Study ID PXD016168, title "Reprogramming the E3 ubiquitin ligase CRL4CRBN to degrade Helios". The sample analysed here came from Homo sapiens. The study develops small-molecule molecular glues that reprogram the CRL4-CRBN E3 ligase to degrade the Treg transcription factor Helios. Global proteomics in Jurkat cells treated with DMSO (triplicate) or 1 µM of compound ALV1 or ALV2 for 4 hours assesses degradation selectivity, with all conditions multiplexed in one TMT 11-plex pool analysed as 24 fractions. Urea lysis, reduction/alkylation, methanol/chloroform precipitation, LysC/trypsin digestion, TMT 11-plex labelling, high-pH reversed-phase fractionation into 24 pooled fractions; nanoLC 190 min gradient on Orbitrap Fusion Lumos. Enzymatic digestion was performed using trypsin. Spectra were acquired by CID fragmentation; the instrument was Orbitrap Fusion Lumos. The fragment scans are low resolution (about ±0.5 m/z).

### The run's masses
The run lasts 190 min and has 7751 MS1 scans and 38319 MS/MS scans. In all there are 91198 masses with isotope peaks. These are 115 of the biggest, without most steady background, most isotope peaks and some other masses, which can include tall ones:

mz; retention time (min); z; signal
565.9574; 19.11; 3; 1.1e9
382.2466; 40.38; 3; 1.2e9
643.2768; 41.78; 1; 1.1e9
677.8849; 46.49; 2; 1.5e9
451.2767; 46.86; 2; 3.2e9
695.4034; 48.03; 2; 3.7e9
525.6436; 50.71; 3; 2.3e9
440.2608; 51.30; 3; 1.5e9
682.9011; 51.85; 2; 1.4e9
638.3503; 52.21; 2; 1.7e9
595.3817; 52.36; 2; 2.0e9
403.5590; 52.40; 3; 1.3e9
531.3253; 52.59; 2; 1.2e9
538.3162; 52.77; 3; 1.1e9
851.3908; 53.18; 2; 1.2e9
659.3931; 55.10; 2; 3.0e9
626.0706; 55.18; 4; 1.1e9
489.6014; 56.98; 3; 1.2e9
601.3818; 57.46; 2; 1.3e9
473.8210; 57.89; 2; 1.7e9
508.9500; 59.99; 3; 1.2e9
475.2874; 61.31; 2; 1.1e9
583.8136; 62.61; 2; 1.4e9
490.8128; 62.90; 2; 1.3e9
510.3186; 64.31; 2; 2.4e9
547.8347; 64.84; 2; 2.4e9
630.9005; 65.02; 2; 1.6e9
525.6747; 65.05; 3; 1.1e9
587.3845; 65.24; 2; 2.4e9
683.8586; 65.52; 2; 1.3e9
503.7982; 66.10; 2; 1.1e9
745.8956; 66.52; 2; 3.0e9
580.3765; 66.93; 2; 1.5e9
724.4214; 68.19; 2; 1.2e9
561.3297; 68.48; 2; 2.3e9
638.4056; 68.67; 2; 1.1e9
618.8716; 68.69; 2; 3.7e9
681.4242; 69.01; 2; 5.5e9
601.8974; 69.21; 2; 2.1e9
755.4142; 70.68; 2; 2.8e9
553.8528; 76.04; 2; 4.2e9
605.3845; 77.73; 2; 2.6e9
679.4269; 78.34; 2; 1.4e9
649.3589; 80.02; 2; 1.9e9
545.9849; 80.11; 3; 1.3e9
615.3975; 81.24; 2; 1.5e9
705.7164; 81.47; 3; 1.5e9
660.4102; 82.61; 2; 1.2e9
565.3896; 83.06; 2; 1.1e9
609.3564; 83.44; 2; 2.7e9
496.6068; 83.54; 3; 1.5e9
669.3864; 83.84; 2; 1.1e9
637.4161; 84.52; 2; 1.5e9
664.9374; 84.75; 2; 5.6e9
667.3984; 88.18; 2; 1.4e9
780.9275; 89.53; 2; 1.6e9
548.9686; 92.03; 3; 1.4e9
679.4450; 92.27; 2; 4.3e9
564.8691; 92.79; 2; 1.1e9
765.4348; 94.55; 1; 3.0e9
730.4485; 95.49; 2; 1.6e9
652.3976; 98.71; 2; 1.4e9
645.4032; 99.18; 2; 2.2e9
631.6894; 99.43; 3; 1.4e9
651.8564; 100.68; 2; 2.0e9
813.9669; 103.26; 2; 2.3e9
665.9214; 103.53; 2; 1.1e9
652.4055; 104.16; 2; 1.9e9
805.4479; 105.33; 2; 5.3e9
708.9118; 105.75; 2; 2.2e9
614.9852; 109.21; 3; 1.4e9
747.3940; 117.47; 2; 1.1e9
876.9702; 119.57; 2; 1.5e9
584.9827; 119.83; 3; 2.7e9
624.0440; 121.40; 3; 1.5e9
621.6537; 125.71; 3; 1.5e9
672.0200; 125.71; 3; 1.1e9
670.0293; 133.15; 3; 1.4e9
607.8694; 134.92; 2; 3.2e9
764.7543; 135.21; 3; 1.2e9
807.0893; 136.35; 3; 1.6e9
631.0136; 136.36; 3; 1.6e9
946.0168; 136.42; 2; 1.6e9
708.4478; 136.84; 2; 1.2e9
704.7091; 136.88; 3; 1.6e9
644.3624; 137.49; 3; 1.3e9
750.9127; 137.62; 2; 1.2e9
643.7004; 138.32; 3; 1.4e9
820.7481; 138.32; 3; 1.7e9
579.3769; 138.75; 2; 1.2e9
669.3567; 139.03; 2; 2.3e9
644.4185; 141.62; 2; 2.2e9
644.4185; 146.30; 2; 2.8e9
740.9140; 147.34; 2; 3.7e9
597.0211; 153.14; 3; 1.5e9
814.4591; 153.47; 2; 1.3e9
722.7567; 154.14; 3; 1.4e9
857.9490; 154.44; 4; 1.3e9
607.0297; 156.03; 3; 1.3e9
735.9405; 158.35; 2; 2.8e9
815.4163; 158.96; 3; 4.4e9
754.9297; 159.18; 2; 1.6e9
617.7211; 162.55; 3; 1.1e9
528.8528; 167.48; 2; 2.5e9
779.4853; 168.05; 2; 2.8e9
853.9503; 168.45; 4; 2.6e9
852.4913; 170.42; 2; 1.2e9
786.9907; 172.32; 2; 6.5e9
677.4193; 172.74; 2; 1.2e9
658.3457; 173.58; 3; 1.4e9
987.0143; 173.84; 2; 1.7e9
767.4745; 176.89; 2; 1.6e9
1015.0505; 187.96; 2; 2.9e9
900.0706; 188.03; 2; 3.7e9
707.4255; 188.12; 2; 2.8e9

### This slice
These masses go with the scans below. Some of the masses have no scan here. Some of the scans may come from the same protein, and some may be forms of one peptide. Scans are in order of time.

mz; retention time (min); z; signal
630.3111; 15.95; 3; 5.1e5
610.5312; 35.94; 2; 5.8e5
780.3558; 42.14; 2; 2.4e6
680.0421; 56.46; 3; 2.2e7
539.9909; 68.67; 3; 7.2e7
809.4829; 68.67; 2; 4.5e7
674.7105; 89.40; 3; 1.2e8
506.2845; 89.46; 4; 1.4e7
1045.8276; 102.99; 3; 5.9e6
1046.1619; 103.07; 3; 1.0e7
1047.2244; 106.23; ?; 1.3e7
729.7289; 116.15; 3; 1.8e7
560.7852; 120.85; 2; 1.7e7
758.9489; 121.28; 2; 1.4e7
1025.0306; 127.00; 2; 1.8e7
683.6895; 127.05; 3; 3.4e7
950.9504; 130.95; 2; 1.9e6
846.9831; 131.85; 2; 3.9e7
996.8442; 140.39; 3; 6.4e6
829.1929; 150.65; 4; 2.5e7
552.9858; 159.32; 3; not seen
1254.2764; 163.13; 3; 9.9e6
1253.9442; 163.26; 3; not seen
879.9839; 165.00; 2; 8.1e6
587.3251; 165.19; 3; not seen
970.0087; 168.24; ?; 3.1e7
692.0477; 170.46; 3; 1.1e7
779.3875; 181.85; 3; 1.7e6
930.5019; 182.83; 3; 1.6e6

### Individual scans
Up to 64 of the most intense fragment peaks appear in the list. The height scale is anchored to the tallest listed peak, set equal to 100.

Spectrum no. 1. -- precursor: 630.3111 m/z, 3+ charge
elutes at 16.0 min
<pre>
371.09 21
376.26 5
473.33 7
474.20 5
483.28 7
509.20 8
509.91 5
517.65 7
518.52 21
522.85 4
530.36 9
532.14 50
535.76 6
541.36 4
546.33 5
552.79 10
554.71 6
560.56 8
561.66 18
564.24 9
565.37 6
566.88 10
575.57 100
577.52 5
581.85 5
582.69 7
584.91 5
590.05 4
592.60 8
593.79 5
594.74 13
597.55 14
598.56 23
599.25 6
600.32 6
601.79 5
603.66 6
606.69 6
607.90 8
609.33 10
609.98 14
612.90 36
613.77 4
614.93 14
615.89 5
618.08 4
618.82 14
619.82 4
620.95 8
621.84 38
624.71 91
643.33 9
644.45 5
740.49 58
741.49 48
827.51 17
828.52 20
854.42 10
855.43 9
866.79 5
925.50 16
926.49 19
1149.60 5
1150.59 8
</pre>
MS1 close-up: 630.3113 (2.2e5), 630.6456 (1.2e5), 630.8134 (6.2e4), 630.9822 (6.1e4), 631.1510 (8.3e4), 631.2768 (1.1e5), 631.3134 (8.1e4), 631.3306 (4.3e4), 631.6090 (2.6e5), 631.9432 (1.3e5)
Putative IDs:
* (tmt)-TAYC(cam)EAHSPPGAATAR: 80%
* something unlisted: 20%
From: Bromodomain and PHD finger-containing protein 3 (BRPF3, Q9ULD4), if the peptide is right
Interpreted peaks:
y_8^2	371.09
y_11^2	518.52
b_7^2	532.14
y_6	546.33
b_8^2	575.57
b_9-H2O^2	614.93
precursor-H2O^3	624.71
y_7	643.33
y_7 13C	644.45
y_8	740.49
y_9	827.51
b_5	854.42
b_6	925.50
b_8	1149.60

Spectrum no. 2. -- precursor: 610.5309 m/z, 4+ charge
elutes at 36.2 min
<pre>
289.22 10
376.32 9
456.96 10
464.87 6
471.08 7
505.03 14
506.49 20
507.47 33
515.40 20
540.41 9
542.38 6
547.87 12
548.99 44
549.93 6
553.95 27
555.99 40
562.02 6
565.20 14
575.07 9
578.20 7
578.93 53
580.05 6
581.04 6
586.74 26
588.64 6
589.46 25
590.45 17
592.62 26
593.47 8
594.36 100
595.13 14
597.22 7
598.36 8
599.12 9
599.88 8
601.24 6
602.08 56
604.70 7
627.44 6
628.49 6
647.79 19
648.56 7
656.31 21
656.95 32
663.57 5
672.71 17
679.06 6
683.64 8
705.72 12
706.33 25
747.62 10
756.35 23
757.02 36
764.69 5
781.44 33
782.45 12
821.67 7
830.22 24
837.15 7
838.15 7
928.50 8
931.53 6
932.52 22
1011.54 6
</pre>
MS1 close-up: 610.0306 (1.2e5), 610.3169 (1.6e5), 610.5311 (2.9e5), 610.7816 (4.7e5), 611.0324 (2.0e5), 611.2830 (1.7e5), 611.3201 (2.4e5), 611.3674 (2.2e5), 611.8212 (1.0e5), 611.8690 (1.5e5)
Putative IDs:
* (tmt)-YGDSEFTVQST(-h2o)TGHC(cam)VHM(ox)R: 60%
* (tmt)-YGDSEFTVQSTT(-h2o)GHC(cam)VHM(ox)R: 15%
* (tmt)-YGDSEFTVQS(-h2o)TTGHC(cam)VHM(ox)R: 10%
* something unlisted: 15%
From: Heterogeneous nuclear ribonucleoprotein F (HNRNPF, P52597)
Interpreted peaks (first sequence):
y_7^2	456.96
y_8^2	507.47
y_9^2	548.99
y_14^3	553.95
b_3	565.20
y_10^2	592.62
y_11^2	656.31
b_10^2	672.71
y_12^2	705.72
y_13^2	756.35
b_5	781.44
b_5 13C	782.45
y_14^2	830.22
b_6	928.50
b_15-H2O^2	932.52
b_7-H2O	1011.54

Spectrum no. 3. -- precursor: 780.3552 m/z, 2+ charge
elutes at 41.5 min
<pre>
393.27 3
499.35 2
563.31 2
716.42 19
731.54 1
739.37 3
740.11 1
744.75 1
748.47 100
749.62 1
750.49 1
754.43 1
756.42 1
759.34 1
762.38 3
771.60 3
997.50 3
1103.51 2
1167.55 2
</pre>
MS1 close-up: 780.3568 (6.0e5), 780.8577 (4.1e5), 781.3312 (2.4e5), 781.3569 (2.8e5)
Putative IDs:
* (tmt)-M(ox)ADNEVM(ox)DAFR: 90%
From: Transcriptional adapter 3 (TADA3, O75528)
Interpreted peaks:
y_3	393.27
b_3	563.31
precursor-H2O^2	771.60
y_8	997.50
b_8	1167.55

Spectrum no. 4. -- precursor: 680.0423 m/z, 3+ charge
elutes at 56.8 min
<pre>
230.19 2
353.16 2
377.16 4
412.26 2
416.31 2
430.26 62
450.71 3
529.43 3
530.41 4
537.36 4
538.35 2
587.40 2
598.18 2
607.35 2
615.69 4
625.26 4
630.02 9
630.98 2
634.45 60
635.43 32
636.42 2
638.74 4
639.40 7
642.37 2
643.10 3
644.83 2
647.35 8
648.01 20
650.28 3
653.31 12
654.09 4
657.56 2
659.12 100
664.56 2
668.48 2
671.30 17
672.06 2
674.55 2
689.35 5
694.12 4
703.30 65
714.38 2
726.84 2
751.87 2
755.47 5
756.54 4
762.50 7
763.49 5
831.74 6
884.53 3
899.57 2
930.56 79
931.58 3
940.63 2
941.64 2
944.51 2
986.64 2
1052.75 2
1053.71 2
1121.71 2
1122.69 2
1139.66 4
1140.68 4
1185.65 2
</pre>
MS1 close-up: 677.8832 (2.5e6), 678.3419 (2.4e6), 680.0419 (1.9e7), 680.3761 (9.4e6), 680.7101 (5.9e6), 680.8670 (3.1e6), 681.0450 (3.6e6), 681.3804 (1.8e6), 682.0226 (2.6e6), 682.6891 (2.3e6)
Putative IDs:
* (tmt)-M(ox)PLPAPSLSHQPPPAPR: 99%
From: YLP motif-containing protein 1 (YLPM1, P49750)
Interpreted peaks:
b_1	377.16
y_5	537.36
y_5 13C	538.35
b_3	587.40
b_10-H2O^2	630.02
y_6	634.45
y_6 13C	635.43
y_12^2	642.37
b_11^2	703.30
b_5	755.47
y_7	762.50
b_8	1052.75
b_8 13C	1053.71
b_9	1139.66

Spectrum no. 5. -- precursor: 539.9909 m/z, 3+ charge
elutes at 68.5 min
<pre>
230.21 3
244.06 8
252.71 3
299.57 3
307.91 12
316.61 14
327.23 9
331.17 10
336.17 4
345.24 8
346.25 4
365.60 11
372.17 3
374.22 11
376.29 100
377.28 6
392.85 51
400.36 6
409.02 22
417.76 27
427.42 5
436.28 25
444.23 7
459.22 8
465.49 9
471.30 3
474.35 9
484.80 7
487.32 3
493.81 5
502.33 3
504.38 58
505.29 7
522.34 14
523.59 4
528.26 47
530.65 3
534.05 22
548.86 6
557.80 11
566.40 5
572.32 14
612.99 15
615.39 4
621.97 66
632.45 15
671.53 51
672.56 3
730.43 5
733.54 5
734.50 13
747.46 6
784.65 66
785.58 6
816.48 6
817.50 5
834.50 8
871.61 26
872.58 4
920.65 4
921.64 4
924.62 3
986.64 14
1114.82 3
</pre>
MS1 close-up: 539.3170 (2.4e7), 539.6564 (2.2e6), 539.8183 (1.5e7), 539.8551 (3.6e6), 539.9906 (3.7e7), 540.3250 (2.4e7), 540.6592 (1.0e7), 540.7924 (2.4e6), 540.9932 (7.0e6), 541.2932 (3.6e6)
Putative IDs:
* (tmt)-QLTVLSDQQK(tmt): 99%
From: Exportin-T (XPOT, O43592)
Interpreted peaks:
y_2^2	252.71
y_4^2	374.22
y_1	376.29
y_1 13C	377.28
b_5^2	392.85
y_5-H2O^2	409.02
y_5^2	417.76
b_6-H2O^2	427.42
b_6^2	436.28
y_6-H2O^2	465.49
b_2	471.30
y_6^2	474.35
b_7-H2O^2	484.80
y_2-NH3	487.32
b_7^2	493.81
y_2	504.38
y_2 13C	505.29
precursor-H2O^3	534.05
b_8-H2O^2	548.86
b_8^2	557.80
b_3	572.32
b_9-H2O^2	612.99
y_3-NH3	615.39
b_9^2	621.97
y_3	632.45
b_4	671.53
b_4 13C	672.56
y_4-NH3	730.43
y_4	747.46
b_5	784.65
b_5 13C	785.58
y_5-H2O	816.48
y_5	834.50
b_6	871.61
b_6 13C	872.58
b_7	986.64
b_8	1114.82

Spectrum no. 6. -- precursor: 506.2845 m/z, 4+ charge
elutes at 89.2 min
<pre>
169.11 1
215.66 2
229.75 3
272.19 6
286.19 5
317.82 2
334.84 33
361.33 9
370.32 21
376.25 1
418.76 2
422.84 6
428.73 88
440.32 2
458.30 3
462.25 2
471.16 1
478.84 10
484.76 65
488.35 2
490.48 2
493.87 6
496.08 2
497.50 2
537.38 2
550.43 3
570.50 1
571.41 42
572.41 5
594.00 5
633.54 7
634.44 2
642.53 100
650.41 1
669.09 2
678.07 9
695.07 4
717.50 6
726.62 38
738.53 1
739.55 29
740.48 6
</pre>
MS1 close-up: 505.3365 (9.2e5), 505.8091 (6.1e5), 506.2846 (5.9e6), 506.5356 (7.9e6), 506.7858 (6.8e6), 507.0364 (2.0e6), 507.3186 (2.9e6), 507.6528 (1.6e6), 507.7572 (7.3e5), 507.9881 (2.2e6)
Relative to scan 4, the neutral mass is about 16.00 Da lighter. Recurring here: that scan's y_12^2. Shifted by that mass, divided by the ion's charge: scan 4's b_1 to 361.33, b_3 to 571.41, b_5 to 739.55, b_11^2 to 695.07.
Putative IDs:
* (tmt)-MPLPAPSLSHQPPPAPR: 99%
From: YLP motif-containing protein 1 (YLPM1, P49750)
Interpreted peaks:
y_2	272.19
y_6^2	317.82
b_4^2	334.84
b_1	361.33
b_5^2	370.32
y_12^3	428.73
b_2	458.30
y_14-H2O^3	478.84
y_14^3 or y_9-H2O^2	484.76
y_9^2	493.87
y_10^2	550.43
b_3	571.41
b_3 13C	572.41
y_11^2	594.00
y_12-H2O^2	633.54
y_12^2	642.53
y_13^2	678.07
b_11^2	695.07
y_14-H2O^2	717.50
y_14^2	726.62
b_5	739.55
b_5 13C	740.48

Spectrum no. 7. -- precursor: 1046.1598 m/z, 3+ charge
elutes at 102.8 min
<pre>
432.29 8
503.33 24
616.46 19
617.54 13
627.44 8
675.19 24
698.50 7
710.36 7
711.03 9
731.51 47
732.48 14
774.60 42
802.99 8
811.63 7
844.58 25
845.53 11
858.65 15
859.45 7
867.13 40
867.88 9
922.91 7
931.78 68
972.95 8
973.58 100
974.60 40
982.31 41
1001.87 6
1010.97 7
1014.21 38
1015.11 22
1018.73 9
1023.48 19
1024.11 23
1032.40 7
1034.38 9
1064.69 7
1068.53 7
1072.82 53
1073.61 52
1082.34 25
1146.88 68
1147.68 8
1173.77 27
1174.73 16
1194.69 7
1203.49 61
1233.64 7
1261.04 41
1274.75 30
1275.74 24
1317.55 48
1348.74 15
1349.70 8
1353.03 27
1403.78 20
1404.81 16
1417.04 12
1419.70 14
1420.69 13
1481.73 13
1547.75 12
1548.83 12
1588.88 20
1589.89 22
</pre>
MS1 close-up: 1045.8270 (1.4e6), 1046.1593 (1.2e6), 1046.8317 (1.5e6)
Putative IDs:
* (tmt)-HFLAC(cam)C(cam)SQDAQGQ(deam)ETTVEIDIAQER: 60%
* (tmt)-HFLAC(cam)C(cam)SQDAQ(deam)GQETTVEIDIAQER: 25%
* (tmt)-HFLAC(cam)C(cam)SQ(deam)DAQGQETTVEIDIAQER: 10%
From: DNA topoisomerase 3-alpha (TOP3A, Q13472)
Interpreted peaks (first sequence):
y_3	432.29
y_4	503.33
y_5	616.46
b_3	627.44
b_9^2	675.19
b_4	698.50
b_10^2	710.36
y_6	731.51
y_6 13C	732.48
b_11^2	774.60
b_12^2	802.99
y_7	844.58
y_7 13C	845.53
b_5 or b_13-H2O^2	858.65
b_13^2	867.88
b_14^2	931.78
y_8	973.58
y_8 13C	974.60
b_15^2	982.31
b_6	1018.73
b_16-H2O^2	1024.11
y_9	1072.82
b_18^2	1146.88
y_10	1173.77
y_10 13C	1174.73
b_19-H2O^2	1194.69
b_19^2	1203.49
b_8	1233.64
b_20^2	1261.04
y_11	1274.75
y_11 13C	1275.74
b_21^2	1317.55
b_9	1348.74
b_9 13C	1349.70
y_12	1403.78
y_12 13C	1404.81
b_10	1419.70
b_10 13C	1420.69
b_24^2	1481.73
b_11	1547.75
b_11 13C	1548.83
y_14	1589.89

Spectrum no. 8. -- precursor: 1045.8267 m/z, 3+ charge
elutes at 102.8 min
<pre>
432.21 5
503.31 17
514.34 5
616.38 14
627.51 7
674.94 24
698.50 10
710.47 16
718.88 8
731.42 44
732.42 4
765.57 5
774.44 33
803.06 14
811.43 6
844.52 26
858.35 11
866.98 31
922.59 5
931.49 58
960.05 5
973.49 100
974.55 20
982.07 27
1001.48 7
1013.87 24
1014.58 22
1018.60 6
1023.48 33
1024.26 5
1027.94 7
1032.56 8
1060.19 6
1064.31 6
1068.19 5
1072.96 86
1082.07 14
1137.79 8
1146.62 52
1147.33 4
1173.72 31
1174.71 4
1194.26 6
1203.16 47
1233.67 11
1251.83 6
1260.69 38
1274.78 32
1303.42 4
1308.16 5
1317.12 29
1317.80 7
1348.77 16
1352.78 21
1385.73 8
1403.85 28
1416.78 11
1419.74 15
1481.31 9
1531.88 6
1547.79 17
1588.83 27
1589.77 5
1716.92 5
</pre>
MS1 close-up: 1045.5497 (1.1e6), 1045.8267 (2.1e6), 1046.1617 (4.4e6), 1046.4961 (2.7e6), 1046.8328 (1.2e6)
Putative IDs:
* (tmt)-HFLAC(cam)C(cam)SQDAQGQETTVEIDIAQER: 99%
From: DNA topoisomerase 3-alpha (TOP3A, Q13472)
Interpreted peaks:
y_3	432.21
y_4	503.31
b_2	514.34
y_5	616.38
b_3	627.51
b_9^2	674.94
b_4	698.50
b_10^2	710.47
y_6	731.42
y_6 13C	732.42
b_11^2	774.44
b_12^2	803.06
y_7	844.52
b_13^2	866.98
b_14-H2O^2	922.59
b_14^2	931.49
y_8	973.49
y_8 13C	974.55
b_15^2	982.07
b_6	1018.60
b_16-H2O^2	1023.48
b_16^2	1032.56
b_17^2	1082.07
b_18-H2O^2	1137.79
b_18^2	1146.62
y_10	1173.72
y_10 13C	1174.71
b_19-H2O^2	1194.26
b_19^2	1203.16
b_8	1233.67
b_20-H2O^2	1251.83
b_20^2	1260.69
y_11	1274.78
b_21-H2O^2	1308.16
b_21^2	1317.12
b_9	1348.77
b_22^2	1352.78
y_12	1403.85
b_23^2	1416.78
b_10	1419.74
b_24^2	1481.31
y_13	1531.88
b_11	1547.79
y_14	1588.83
y_14 13C	1589.77
y_15	1716.92

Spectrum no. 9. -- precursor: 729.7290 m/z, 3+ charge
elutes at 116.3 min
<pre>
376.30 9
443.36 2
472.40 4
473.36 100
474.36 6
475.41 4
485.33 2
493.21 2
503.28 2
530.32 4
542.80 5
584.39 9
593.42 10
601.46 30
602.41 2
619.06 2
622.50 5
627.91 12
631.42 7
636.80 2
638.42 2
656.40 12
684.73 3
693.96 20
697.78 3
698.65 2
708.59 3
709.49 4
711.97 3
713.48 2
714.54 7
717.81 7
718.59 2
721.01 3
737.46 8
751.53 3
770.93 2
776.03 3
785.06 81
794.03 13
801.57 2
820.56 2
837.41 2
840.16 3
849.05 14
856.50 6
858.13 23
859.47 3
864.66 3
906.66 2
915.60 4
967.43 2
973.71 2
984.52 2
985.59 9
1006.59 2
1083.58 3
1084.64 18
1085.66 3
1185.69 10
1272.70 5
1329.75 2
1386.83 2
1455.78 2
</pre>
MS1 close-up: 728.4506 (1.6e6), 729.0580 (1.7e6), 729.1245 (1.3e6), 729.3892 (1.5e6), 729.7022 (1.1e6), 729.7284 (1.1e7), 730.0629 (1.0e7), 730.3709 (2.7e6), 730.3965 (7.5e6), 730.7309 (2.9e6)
Putative IDs:
* (tmt)-SYGTAFEVTSGGSLQPK(tmt): 99%
From: tRNA (adenine(58)-N(1))-methyltransferase non-catalytic subunit TRM6 (TRMT6, Q9UJA5)
Interpreted peaks:
y_1	376.30
y_2	473.36
y_2 13C	474.36
b_8^2	542.80
y_3-NH3 or b_9-H2O^2	584.39
y_3	601.46
y_3 13C	602.41
b_10-H2O^2	627.91
b_4	638.42
b_11-H2O^2	656.40
b_12^2	693.96
b_5	709.49
y_4	714.54
b_13^2	737.46
b_14-H2O^2	785.06
b_14^2	794.03
y_5	801.57
b_15-H2O^2	849.05
b_6	856.50
b_15^2	858.13
y_7	915.60
b_7	985.59
b_8	1084.64
b_9	1185.69
b_10	1272.70
b_11	1329.75
b_12	1386.83

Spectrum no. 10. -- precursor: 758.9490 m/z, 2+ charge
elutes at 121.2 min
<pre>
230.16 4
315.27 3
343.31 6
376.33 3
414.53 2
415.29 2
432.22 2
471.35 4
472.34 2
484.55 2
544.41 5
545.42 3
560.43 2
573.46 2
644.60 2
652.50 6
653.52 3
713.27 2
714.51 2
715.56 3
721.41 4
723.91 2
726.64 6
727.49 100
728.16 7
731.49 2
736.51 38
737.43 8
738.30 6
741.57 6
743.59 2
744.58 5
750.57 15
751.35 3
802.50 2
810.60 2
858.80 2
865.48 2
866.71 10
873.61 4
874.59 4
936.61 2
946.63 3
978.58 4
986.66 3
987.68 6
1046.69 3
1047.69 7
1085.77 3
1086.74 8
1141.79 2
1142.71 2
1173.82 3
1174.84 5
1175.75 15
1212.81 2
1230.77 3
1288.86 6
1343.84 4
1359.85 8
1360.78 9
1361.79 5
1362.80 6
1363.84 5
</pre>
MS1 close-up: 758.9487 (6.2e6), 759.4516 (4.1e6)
Putative IDs:
* (tmt)-LQTSS(fo)VLVSGLR: 35%
* something unlisted: 65%
From: Ubiquitin-like modifier-activating enzyme 1 (UBA1, P22314), if the peptide is right
Interpreted peaks:
a_1	315.27
b_1	343.31
y_4	432.22
b_2	471.35
a_3	544.41
y_7	743.59
b_6	873.61
b_7	986.66
y_10	1046.69
b_8	1085.77
b_10-NH3	1212.81

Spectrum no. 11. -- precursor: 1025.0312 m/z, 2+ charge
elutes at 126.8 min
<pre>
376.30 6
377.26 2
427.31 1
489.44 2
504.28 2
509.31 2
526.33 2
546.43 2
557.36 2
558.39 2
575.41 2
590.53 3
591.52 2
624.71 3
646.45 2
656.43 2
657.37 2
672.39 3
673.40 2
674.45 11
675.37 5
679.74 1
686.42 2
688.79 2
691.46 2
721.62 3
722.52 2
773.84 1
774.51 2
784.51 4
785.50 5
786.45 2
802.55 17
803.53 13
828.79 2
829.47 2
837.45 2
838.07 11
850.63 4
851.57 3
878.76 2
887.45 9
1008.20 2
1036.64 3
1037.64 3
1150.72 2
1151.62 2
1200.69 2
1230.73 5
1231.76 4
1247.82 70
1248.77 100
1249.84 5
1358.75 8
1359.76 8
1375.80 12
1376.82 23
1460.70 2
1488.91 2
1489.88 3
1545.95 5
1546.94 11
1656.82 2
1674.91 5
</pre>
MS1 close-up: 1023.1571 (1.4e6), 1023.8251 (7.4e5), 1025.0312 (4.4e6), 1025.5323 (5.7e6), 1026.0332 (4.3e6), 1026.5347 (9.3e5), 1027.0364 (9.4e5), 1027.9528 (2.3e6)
Putative IDs:
* FEVQGLQPNGEEMTLK(tmt): 99%
From: Ubiquitin-like modifier-activating enzyme 1 (UBA1, P22314)
Interpreted peaks:
y_2	489.44
b_4	504.28
y_3	590.53
y_9^2	624.71
a_6	646.45
b_6-H2O	656.43
b_6-NH3	657.37
b_6	674.45
b_6 13C	675.37
y_4	721.62
y_4 13C	722.52
b_7-H2O	784.51
b_7-NH3	785.50
b_7-NH3 13C	786.45
b_7	802.55
y_5	850.63
y_14^2	887.45
y_7	1036.64
y_9-NH3	1230.73
y_9-NH3 13C	1231.76
y_9	1247.82
y_10-NH3	1358.75
y_10	1375.80
y_12	1545.95

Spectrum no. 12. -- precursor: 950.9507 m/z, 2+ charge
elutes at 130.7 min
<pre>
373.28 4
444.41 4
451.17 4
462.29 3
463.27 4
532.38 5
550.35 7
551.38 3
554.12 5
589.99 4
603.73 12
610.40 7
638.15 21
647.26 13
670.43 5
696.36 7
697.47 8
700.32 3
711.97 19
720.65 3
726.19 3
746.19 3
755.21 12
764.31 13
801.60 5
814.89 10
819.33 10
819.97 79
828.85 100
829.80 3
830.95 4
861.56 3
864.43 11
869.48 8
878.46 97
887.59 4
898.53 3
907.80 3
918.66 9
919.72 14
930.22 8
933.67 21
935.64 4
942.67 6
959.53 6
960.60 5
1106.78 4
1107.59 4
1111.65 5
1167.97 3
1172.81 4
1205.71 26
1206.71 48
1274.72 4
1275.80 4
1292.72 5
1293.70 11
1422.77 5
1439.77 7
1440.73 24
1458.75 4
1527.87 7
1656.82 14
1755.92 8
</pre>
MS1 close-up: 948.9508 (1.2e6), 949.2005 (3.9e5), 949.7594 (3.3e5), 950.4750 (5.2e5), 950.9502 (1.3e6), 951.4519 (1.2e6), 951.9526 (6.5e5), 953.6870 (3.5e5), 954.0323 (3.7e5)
Putative IDs:
* (tmt)-HGFESGDFVSFSEVQ: 99%
From: Ubiquitin-like modifier-activating enzyme 1 (UBA1, P22314)
Interpreted peaks:
y_4	462.29
b_9^2	603.73
b_10^2	647.26
y_6	696.36
b_4	700.32
b_12^2	764.31
b_13-H2O^2	819.33
b_13^2	828.85
b_7	959.53
b_7 13C	960.60
b_9	1205.71
b_10-H2O	1274.72
b_10-H2O 13C	1275.80
b_10	1292.72
b_11	1439.77

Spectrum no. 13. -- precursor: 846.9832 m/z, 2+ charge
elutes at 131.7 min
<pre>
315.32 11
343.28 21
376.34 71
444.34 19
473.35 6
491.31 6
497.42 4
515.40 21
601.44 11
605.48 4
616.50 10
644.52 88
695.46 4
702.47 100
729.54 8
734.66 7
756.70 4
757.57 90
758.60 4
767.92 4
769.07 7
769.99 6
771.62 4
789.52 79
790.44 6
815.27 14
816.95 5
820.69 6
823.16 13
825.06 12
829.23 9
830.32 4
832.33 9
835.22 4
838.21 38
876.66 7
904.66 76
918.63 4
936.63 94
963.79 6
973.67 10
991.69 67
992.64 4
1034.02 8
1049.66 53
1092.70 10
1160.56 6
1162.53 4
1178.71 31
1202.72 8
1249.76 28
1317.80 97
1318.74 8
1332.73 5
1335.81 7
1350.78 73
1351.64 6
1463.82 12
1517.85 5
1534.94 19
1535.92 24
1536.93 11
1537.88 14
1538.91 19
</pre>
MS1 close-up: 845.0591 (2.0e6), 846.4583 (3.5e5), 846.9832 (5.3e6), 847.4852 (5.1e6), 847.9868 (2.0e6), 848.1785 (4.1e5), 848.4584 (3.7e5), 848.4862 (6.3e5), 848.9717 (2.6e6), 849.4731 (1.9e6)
Putative IDs:
* (tmt)-ITAEIFSPNDK(tmt): 99%
From: Oxysterol-binding protein-related protein 9 (OSBPL9, Q96SU4)
Interpreted peaks:
a_1	315.32
b_1	343.28
y_1	376.34
b_2	444.34
y_2-H2O	473.35
y_2	491.31
b_3-H2O	497.42
b_3	515.40
y_3	605.48
a_4	616.50
b_4	644.52
y_4	702.47
a_5	729.54
b_5	757.57
b_5 13C	758.60
y_5-H2O	771.62
y_5	789.52
y_5 13C	790.44
precursor-H2O^2	838.21
a_6	876.66
b_6	904.66
y_6-H2O	918.63
y_6	936.63
b_7-H2O	973.67
b_7	991.69
b_7 13C	992.64
y_7	1049.66
y_8	1178.71
b_9	1202.72
y_9	1249.76
b_10	1317.80
b_10 13C	1318.74
y_10-H2O	1332.73
y_10	1350.78
y_10 13C	1351.64

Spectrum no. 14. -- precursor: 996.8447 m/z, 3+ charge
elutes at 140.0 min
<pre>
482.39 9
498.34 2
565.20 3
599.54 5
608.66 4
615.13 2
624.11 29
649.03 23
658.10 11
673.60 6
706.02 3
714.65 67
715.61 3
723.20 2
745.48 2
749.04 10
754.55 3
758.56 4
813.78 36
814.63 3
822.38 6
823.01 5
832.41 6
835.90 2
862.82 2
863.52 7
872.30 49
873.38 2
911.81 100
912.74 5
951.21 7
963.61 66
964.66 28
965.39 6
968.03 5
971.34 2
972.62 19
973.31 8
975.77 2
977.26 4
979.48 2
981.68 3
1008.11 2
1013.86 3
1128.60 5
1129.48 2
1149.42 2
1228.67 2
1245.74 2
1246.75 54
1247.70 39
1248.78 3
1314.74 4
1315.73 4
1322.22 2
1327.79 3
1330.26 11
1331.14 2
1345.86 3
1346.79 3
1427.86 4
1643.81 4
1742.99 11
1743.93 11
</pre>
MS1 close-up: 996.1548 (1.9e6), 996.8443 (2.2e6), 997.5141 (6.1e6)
Putative IDs:
* (tmt)-PGSNC(cam)SPAQSVLSEVPSVPTNGM(ox)AK(tmt): 90%
From: Ubiquitin-like modifier-activating enzyme 1 (UBA1, P22314)
Interpreted peaks:
y_7^2	482.39
y_10^2	624.11
b_11-H2O^2	649.03
b_11^2	658.10
y_11^2	673.60
b_12^2	714.65
b_5	745.48
b_13-H2O^2	749.04
b_14-H2O^2	813.78
b_14^2	822.38
b_6	832.41
b_15^2	872.30
b_16-H2O^2	911.81
y_7	963.61
y_7 13C	964.66
a_8	972.62
b_18^2	1013.86
b_9	1128.60
b_9 13C	1129.48
y_10-H2O	1228.67
y_10	1246.75
y_10 13C	1247.70
b_11	1314.74
y_11-H2O	1327.79
y_11	1345.86
y_11 13C	1346.79
b_12	1427.86
b_14	1643.81
b_15	1742.99
b_15 13C	1743.93

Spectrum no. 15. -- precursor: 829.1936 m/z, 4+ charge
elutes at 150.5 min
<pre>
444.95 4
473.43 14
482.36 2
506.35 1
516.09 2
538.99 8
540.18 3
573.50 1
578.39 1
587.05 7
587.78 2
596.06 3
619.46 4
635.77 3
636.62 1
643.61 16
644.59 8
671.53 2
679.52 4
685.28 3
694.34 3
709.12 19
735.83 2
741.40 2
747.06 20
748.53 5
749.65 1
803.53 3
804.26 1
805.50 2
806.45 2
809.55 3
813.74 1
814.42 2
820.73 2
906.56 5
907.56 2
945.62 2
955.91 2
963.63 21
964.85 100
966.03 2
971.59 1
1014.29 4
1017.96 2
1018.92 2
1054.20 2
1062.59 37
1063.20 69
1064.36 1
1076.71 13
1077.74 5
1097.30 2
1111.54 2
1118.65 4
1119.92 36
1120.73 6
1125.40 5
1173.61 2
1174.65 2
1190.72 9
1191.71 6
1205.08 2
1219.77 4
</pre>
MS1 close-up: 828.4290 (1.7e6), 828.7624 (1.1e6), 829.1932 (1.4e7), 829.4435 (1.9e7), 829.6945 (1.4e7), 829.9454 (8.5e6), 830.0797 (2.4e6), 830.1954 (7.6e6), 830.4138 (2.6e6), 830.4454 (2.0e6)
Putative IDs:
* (tmt)-LYLEGTGINPVPVDLHEQQLSLNQHNR: 90%
From: NAD kinase 2, mitochondrial (NADK2, Q4G0N4)
Interpreted peaks:
b_3	619.46
y_16^3	643.61
y_18^3	709.12
y_19^3	747.06
b_4	748.53
b_4 13C	749.65
b_5	805.50
b_5 13C	806.45
b_6	906.56
b_6 13C	907.56
b_7	963.63
y_16^2	964.85
y_17^2	1014.29
y_18^2	1062.59
b_8	1076.71
b_8 13C	1077.74
y_19^2	1119.92
b_9	1190.72
b_9 13C	1191.71
y_10-H2O	1219.77

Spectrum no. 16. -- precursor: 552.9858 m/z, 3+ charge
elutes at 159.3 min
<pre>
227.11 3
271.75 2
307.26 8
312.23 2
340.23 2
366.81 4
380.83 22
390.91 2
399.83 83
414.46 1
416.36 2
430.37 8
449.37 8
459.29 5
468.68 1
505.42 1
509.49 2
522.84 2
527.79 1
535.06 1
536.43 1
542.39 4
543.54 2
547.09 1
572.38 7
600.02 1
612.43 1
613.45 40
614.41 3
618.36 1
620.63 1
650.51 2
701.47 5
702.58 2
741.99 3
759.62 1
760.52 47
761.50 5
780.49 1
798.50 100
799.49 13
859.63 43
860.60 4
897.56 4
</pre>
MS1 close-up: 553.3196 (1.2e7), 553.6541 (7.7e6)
Putative IDs:
* (tmt)-AIQAFVPEIFHR: 99%
From: DNA topoisomerase 3-alpha (TOP3A, Q13472)
Interpreted peaks:
b_3^2	271.75
b_4^2	307.26
b_5^2	380.83
y_6^2	399.83
b_6^2	430.37
y_7^2	449.37
y_3	459.29
y_8^2	522.84
b_3	542.39
b_3 13C	543.54
y_4	572.38
b_4	613.45
b_4 13C	614.41
y_5	701.47
y_5 13C	702.58
b_11^2	741.99
b_5	760.52
b_5 13C	761.50
y_6	798.50
y_6 13C	799.49
b_6	859.63
b_6 13C	860.60
y_7	897.56

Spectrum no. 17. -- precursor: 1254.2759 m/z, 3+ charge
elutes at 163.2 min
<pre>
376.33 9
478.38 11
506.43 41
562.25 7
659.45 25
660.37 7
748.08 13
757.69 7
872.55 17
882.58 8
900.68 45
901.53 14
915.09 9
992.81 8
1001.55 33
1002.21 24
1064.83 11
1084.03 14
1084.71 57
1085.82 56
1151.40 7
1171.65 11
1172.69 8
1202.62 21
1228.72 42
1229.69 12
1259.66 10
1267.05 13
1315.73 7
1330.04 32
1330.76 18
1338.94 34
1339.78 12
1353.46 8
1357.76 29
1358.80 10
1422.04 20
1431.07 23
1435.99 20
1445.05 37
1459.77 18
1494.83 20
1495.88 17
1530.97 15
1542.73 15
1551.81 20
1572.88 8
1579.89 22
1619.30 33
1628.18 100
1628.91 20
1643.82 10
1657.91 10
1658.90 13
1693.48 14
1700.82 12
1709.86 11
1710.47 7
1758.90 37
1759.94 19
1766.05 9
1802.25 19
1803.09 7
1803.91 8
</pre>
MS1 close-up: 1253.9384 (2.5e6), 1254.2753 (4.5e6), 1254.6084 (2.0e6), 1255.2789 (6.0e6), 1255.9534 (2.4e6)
Putative IDs:
* (tmt)-LYPPGDEEEAELADSSGLYHEGSPSPGSPWK(tmt) picked at isotope +1: 99%
From: NFATC2-interacting protein (NFATC2IP, Q8NCF5)
Interpreted peaks:
y_1	376.33
a_2	478.38
b_2	506.43
y_2	562.25
y_3	659.45
y_3 13C	660.37
y_12^2	748.08
b_5	757.69
b_6	872.55
y_6-H2O	882.58
y_6	900.68
y_6 13C	901.53
y_17-H2O^2	992.81
b_7 or y_17^2	1001.55
y_8	1084.71
y_20^2	1151.40
y_9	1171.65
y_9 13C	1172.69
y_10	1228.72
y_10 13C	1229.69
b_9	1259.66
b_21^2	1267.05
y_23^2	1315.73
b_10	1330.76
b_23^2	1338.94
y_11	1357.76
y_11 13C	1358.80
b_25^2	1431.07
y_25^2	1445.05
b_11	1459.77
y_12	1494.83
y_12 13C	1495.88
y_27^2	1530.97
b_12	1572.88
y_29^2	1628.18
b_13	1643.82
y_13	1657.91
b_14	1758.90
b_14 13C	1759.94

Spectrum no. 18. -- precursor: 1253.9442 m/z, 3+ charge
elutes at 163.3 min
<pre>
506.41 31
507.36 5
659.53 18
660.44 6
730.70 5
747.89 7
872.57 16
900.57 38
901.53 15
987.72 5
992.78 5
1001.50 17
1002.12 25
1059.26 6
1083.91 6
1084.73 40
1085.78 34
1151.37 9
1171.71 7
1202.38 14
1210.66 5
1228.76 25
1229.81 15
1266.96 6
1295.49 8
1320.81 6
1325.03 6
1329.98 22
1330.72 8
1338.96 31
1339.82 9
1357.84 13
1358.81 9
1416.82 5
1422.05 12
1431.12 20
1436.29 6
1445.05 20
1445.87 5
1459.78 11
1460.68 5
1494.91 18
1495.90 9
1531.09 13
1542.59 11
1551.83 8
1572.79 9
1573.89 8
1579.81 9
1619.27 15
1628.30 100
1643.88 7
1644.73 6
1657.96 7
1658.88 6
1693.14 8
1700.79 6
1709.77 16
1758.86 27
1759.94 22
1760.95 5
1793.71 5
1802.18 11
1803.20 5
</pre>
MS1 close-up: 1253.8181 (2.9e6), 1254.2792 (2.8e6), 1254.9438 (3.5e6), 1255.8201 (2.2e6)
Putative IDs:
* (tmt)-LYPPGDEEEAELADSSGLYHEGSPSPGSPWK(tmt): 99%
From: NFATC2-interacting protein (NFATC2IP, Q8NCF5)
Interpreted peaks:
b_2	506.41
b_2 13C	507.36
y_3	659.53
y_3 13C	660.44
y_12^2	747.89
b_6	872.57
y_6	900.57
y_6 13C	901.53
y_7	987.72
y_17-H2O^2	992.78
y_17^2 or b_7	1001.50
y_18^2	1059.26
y_8	1084.73
y_8 13C	1085.78
y_20^2	1151.37
y_9	1171.71
b_20^2	1202.38
y_10-H2O	1210.66
y_10	1228.76
y_10 13C	1229.81
b_21^2	1266.96
b_22^2	1295.49
b_23-H2O^2	1329.98
b_10	1330.72
b_23^2	1338.96
y_11	1357.84
y_11 13C	1358.81
b_25^2	1431.12
y_25^2	1445.05
b_11	1459.78
b_11 13C	1460.68
y_12	1494.91
y_12 13C	1495.90
y_27^2	1531.09
b_28-H2O^2	1542.59
b_12	1572.79
b_12 13C	1573.89
b_13	1643.88
b_13 13C	1644.73
y_13	1657.96
y_13 13C	1658.88
b_30^2	1693.14
y_30^2	1709.77
b_14	1758.86
b_14 13C	1759.94

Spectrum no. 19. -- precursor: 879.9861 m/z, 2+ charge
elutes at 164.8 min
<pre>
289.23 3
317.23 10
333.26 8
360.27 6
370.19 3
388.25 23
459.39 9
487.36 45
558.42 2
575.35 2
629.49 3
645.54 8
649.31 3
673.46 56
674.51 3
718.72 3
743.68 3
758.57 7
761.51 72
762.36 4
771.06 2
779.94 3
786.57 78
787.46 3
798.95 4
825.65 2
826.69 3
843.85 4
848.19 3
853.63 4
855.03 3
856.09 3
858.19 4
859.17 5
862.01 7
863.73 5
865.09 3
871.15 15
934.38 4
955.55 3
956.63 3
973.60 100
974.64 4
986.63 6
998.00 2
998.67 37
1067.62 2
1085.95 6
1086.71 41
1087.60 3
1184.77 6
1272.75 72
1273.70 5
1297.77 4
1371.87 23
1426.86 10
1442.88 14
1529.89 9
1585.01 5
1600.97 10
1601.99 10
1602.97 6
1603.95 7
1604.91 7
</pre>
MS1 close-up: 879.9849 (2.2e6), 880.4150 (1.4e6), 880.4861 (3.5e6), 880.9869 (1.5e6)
Putative IDs:
* (tmt)-SAVWLPDSVLEASR: 99%
From: DNA topoisomerase 3-alpha (TOP3A, Q13472)
Interpreted peaks:
a_1	289.23
b_1	317.23
y_3	333.26
a_2	360.27
b_2	388.25
a_3	459.39
b_3	487.36
y_5-NH3	558.42
y_5	575.35
a_4	645.54
b_4	673.46
y_6	674.51
a_5	758.57
y_7	761.51
y_7 13C	762.36
b_5	786.57
b_5 13C	787.46
precursor-H2O^2	871.15
y_9-H2O	955.55
y_9-NH3	956.63
y_9	973.60
y_9 13C	974.64
b_7	998.67
b_8-H2O	1067.62
y_10	1086.71
y_10 13C	1087.60
b_9	1184.77
y_11	1272.75
y_11 13C	1273.70
b_10	1297.77
y_12	1371.87
b_11	1426.86
y_13	1442.88
b_13	1585.01

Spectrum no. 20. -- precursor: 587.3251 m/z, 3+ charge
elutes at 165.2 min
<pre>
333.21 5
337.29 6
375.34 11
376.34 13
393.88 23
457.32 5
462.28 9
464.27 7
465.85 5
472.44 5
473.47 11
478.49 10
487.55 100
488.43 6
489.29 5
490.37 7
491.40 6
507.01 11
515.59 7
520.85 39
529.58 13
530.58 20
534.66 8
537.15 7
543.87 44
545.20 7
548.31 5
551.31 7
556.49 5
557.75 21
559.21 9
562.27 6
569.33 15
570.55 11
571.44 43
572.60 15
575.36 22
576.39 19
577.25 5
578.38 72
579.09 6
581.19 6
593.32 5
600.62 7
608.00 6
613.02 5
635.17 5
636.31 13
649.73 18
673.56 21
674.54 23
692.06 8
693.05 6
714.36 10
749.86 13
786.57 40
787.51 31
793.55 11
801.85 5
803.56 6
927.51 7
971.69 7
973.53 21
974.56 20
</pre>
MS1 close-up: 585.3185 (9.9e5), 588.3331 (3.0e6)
Putative IDs:
* (tmt)-SAVWLPDSVLEASR picked at isotope +1: 99%
From: DNA topoisomerase 3-alpha (TOP3A, Q13472)
Interpreted peaks:
y_3	333.21
y_4	462.28
y_9-H2O^2	478.49
y_9^2 or b_3	487.55
y_5	575.36
b_10^2	649.73
b_4	673.56
y_6	674.54
b_11^2	714.36
b_12^2	749.86
b_5	786.57
y_9	973.53

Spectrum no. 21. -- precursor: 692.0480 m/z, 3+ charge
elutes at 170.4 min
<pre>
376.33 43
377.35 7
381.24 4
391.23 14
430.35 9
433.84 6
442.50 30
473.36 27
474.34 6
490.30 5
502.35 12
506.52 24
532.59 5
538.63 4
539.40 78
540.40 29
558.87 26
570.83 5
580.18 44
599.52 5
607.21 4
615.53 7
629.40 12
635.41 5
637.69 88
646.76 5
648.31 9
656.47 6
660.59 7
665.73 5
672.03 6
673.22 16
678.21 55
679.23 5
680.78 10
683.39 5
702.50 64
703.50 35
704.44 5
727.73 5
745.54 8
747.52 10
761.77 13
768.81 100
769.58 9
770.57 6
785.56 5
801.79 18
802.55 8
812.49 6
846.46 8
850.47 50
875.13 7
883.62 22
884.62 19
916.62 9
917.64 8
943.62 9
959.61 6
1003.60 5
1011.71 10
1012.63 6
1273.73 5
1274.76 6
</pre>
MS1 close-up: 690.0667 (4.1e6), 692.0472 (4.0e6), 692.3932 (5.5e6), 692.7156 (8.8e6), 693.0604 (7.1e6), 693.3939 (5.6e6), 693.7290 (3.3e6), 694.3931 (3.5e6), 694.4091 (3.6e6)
Putative IDs:
* (tmt)-SLPENIQFDVYYK(tmt): 99%
From: Amyloid protein-binding protein 2 (APPBP2, Q92624)
Interpreted peaks:
y_1	376.33
y_1 13C	377.35
b_2	430.35
b_6^2	442.50
b_7^2	506.52
y_6^2	532.59
y_2	539.40
y_2 13C	540.40
b_8^2	580.18
b_9^2	637.69
b_4	656.47
b_10-H2O^2	678.21
y_3	702.50
y_3 13C	703.50
b_11^2	768.81
b_6	883.62
y_5	916.62
b_7	1011.71
b_7 13C	1012.63
b_9	1273.73

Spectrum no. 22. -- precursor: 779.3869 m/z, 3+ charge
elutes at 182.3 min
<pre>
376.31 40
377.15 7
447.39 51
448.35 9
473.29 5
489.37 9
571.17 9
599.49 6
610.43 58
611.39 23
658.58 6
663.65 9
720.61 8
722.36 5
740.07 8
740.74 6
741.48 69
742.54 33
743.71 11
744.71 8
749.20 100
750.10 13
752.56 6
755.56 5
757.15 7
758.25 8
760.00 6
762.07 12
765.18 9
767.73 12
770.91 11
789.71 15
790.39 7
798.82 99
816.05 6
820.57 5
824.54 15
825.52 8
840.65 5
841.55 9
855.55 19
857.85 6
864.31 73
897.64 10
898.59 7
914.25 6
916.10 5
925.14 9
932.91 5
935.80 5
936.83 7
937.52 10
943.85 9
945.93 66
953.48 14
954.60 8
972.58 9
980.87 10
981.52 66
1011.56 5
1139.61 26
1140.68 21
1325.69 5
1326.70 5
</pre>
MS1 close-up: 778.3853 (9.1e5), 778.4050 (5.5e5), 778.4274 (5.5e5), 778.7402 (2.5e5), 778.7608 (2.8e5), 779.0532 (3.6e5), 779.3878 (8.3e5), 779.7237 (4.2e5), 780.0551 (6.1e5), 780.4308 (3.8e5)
Putative IDs:
* (tmt)-SFC(cam)SIEGEWNGVMYAK(tmt): 99%
From: Oxysterol-binding protein-related protein 9 (OSBPL9, Q96SU4)
Interpreted peaks:
y_1	376.31
y_1 13C	377.15
y_2	447.39
y_2 13C	448.35
y_8^2	599.49
y_3	610.43
y_3 13C	611.39
b_9^2	663.65
b_10^2	720.61
b_11-H2O^2	740.07
y_4	741.48
y_4 13C	742.54
b_11^2	749.20
y_11^2	757.15
b_12-H2O^2	789.71
b_12^2	798.82
b_5	824.54
b_5 13C	825.52
y_5	840.65
b_13^2	864.31
y_6	897.64
b_6	953.48
b_6 13C	954.60
b_15^2	980.87
y_7	1011.56
b_8	1139.61
b_8 13C	1140.68
b_9	1325.69

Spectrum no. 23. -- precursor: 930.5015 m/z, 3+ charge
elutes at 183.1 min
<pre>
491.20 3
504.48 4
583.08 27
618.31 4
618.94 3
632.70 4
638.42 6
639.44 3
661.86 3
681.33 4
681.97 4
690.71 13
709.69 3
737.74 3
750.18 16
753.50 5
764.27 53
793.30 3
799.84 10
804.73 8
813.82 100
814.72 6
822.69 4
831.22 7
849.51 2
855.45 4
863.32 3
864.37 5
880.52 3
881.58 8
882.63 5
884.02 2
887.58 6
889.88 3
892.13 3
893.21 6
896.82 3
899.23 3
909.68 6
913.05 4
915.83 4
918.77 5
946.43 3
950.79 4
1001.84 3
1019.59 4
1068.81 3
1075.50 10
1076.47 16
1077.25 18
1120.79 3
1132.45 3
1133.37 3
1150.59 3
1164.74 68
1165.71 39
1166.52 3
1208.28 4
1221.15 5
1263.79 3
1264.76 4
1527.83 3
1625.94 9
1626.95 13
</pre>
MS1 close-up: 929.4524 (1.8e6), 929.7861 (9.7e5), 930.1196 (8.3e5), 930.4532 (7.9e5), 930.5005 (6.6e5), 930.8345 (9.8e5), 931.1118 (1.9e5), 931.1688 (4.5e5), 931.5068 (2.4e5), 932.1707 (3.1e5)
Putative IDs:
* (tmt)-HTLQLQGLDSGFVPSVQDFDK(tmt): 99%
From: Oxysterol-binding protein-related protein 9 (OSBPL9, Q96SU4)
Interpreted peaks:
b_7^2	504.48
y_8^2	583.08
y_3	638.42
y_3 13C	639.44
b_11^2	690.71
b_4	709.69
y_4	753.50
b_12^2	764.27
b_13^2	813.82
b_5	822.69
y_5	881.58
y_5 13C	882.63
y_14^2	892.13
b_6	950.79
b_18^2	1076.47
b_8	1120.79
y_8	1164.74
y_8 13C	1165.71
y_9	1263.79
b_13	1625.94

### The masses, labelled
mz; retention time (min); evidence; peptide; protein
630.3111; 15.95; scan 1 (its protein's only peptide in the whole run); (tmt)-TAYC(cam)EAHSPPGAATAR (uncertain); BRPF3, if the peptide is right (rests on one peptide)
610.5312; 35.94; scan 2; (tmt)-YGDSEFTVQST(-h2o)TGHC(cam)VHM(ox)R (site uncertain); HNRNPF
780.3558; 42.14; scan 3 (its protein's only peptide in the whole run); (tmt)-M(ox)ADNEVM(ox)DAFR; TADA3 (rests on one peptide)
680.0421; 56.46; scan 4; (tmt)-M(ox)PLPAPSLSHQPPPAPR; YLPM1
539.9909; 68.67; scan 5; (tmt)-QLTVLSDQQK(tmt); XPOT
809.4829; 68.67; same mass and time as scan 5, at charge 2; (tmt)-QLTVLSDQQK(tmt); XPOT
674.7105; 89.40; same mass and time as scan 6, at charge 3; (tmt)-MPLPAPSLSHQPPPAPR; YLPM1
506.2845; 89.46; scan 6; (tmt)-MPLPAPSLSHQPPPAPR; YLPM1
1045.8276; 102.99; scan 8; (tmt)-HFLAC(cam)C(cam)SQDAQGQETTVEIDIAQER; TOP3A
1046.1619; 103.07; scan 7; (tmt)-HFLAC(cam)C(cam)SQDAQGQ(deam)ETTVEIDIAQER (site uncertain); TOP3A
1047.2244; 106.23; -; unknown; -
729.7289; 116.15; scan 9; (tmt)-SYGTAFEVTSGGSLQPK(tmt); TRMT6
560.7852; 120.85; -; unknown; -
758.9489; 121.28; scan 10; (tmt)-LQTSS(fo)VLVSGLR (only a guess); UBA1, if the peptide is right
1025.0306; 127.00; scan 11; FEVQGLQPNGEEMTLK(tmt); UBA1
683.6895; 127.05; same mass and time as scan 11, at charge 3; FEVQGLQPNGEEMTLK(tmt); UBA1
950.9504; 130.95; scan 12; (tmt)-HGFESGDFVSFSEVQ; UBA1
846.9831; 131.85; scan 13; (tmt)-ITAEIFSPNDK(tmt); OSBPL9
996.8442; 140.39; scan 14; (tmt)-PGSNC(cam)SPAQSVLSEVPSVPTNGM(ox)AK(tmt); UBA1
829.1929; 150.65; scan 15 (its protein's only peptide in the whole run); (tmt)-LYLEGTGINPVPVDLHEQQLSLNQHNR; NADK2 (rests on one peptide)
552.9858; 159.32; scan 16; (tmt)-AIQAFVPEIFHR; TOP3A
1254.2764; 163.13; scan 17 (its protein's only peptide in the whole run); (tmt)-LYPPGDEEEAELADSSGLYHEGSPSPGSPWK(tmt) picked at isotope +1; NFATC2IP (rests on one peptide)
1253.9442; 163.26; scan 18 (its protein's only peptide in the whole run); (tmt)-LYPPGDEEEAELADSSGLYHEGSPSPGSPWK(tmt); NFATC2IP (rests on one peptide)
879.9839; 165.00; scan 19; (tmt)-SAVWLPDSVLEASR; TOP3A
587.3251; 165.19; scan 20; (tmt)-SAVWLPDSVLEASR picked at isotope +1; TOP3A
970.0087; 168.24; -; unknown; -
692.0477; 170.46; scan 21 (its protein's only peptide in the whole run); (tmt)-SLPENIQFDVYYK(tmt); APPBP2 (rests on one peptide)
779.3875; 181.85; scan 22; (tmt)-SFC(cam)SIEGEWNGVMYAK(tmt); OSBPL9
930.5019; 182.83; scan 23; (tmt)-HTLQLQGLDSGFVPSVQDFDK(tmt); OSBPL9

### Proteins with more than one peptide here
- Scans 7, 8, 16, 19 and 20: 3 peptides of DNA topoisomerase 3-alpha (TOP3A, Q13472). These scans cover residues 258-269, 440-464 and 687-700 of its 1001 residues.
- Scans 11, 12 and 14: 3 peptides of Ubiquitin-like modifier-activating enzyme 1 (UBA1, P22314). These scans cover residues 19-43, 240-254 and 958-973 of its 1058 residues. Scan 10 may belong here too.
- Scans 13, 22 and 23: 3 peptides of Oxysterol-binding protein-related protein 9 (OSBPL9, Q96SU4). These scans cover residues 101-121, 605-615 and 617-632 of its 736 residues.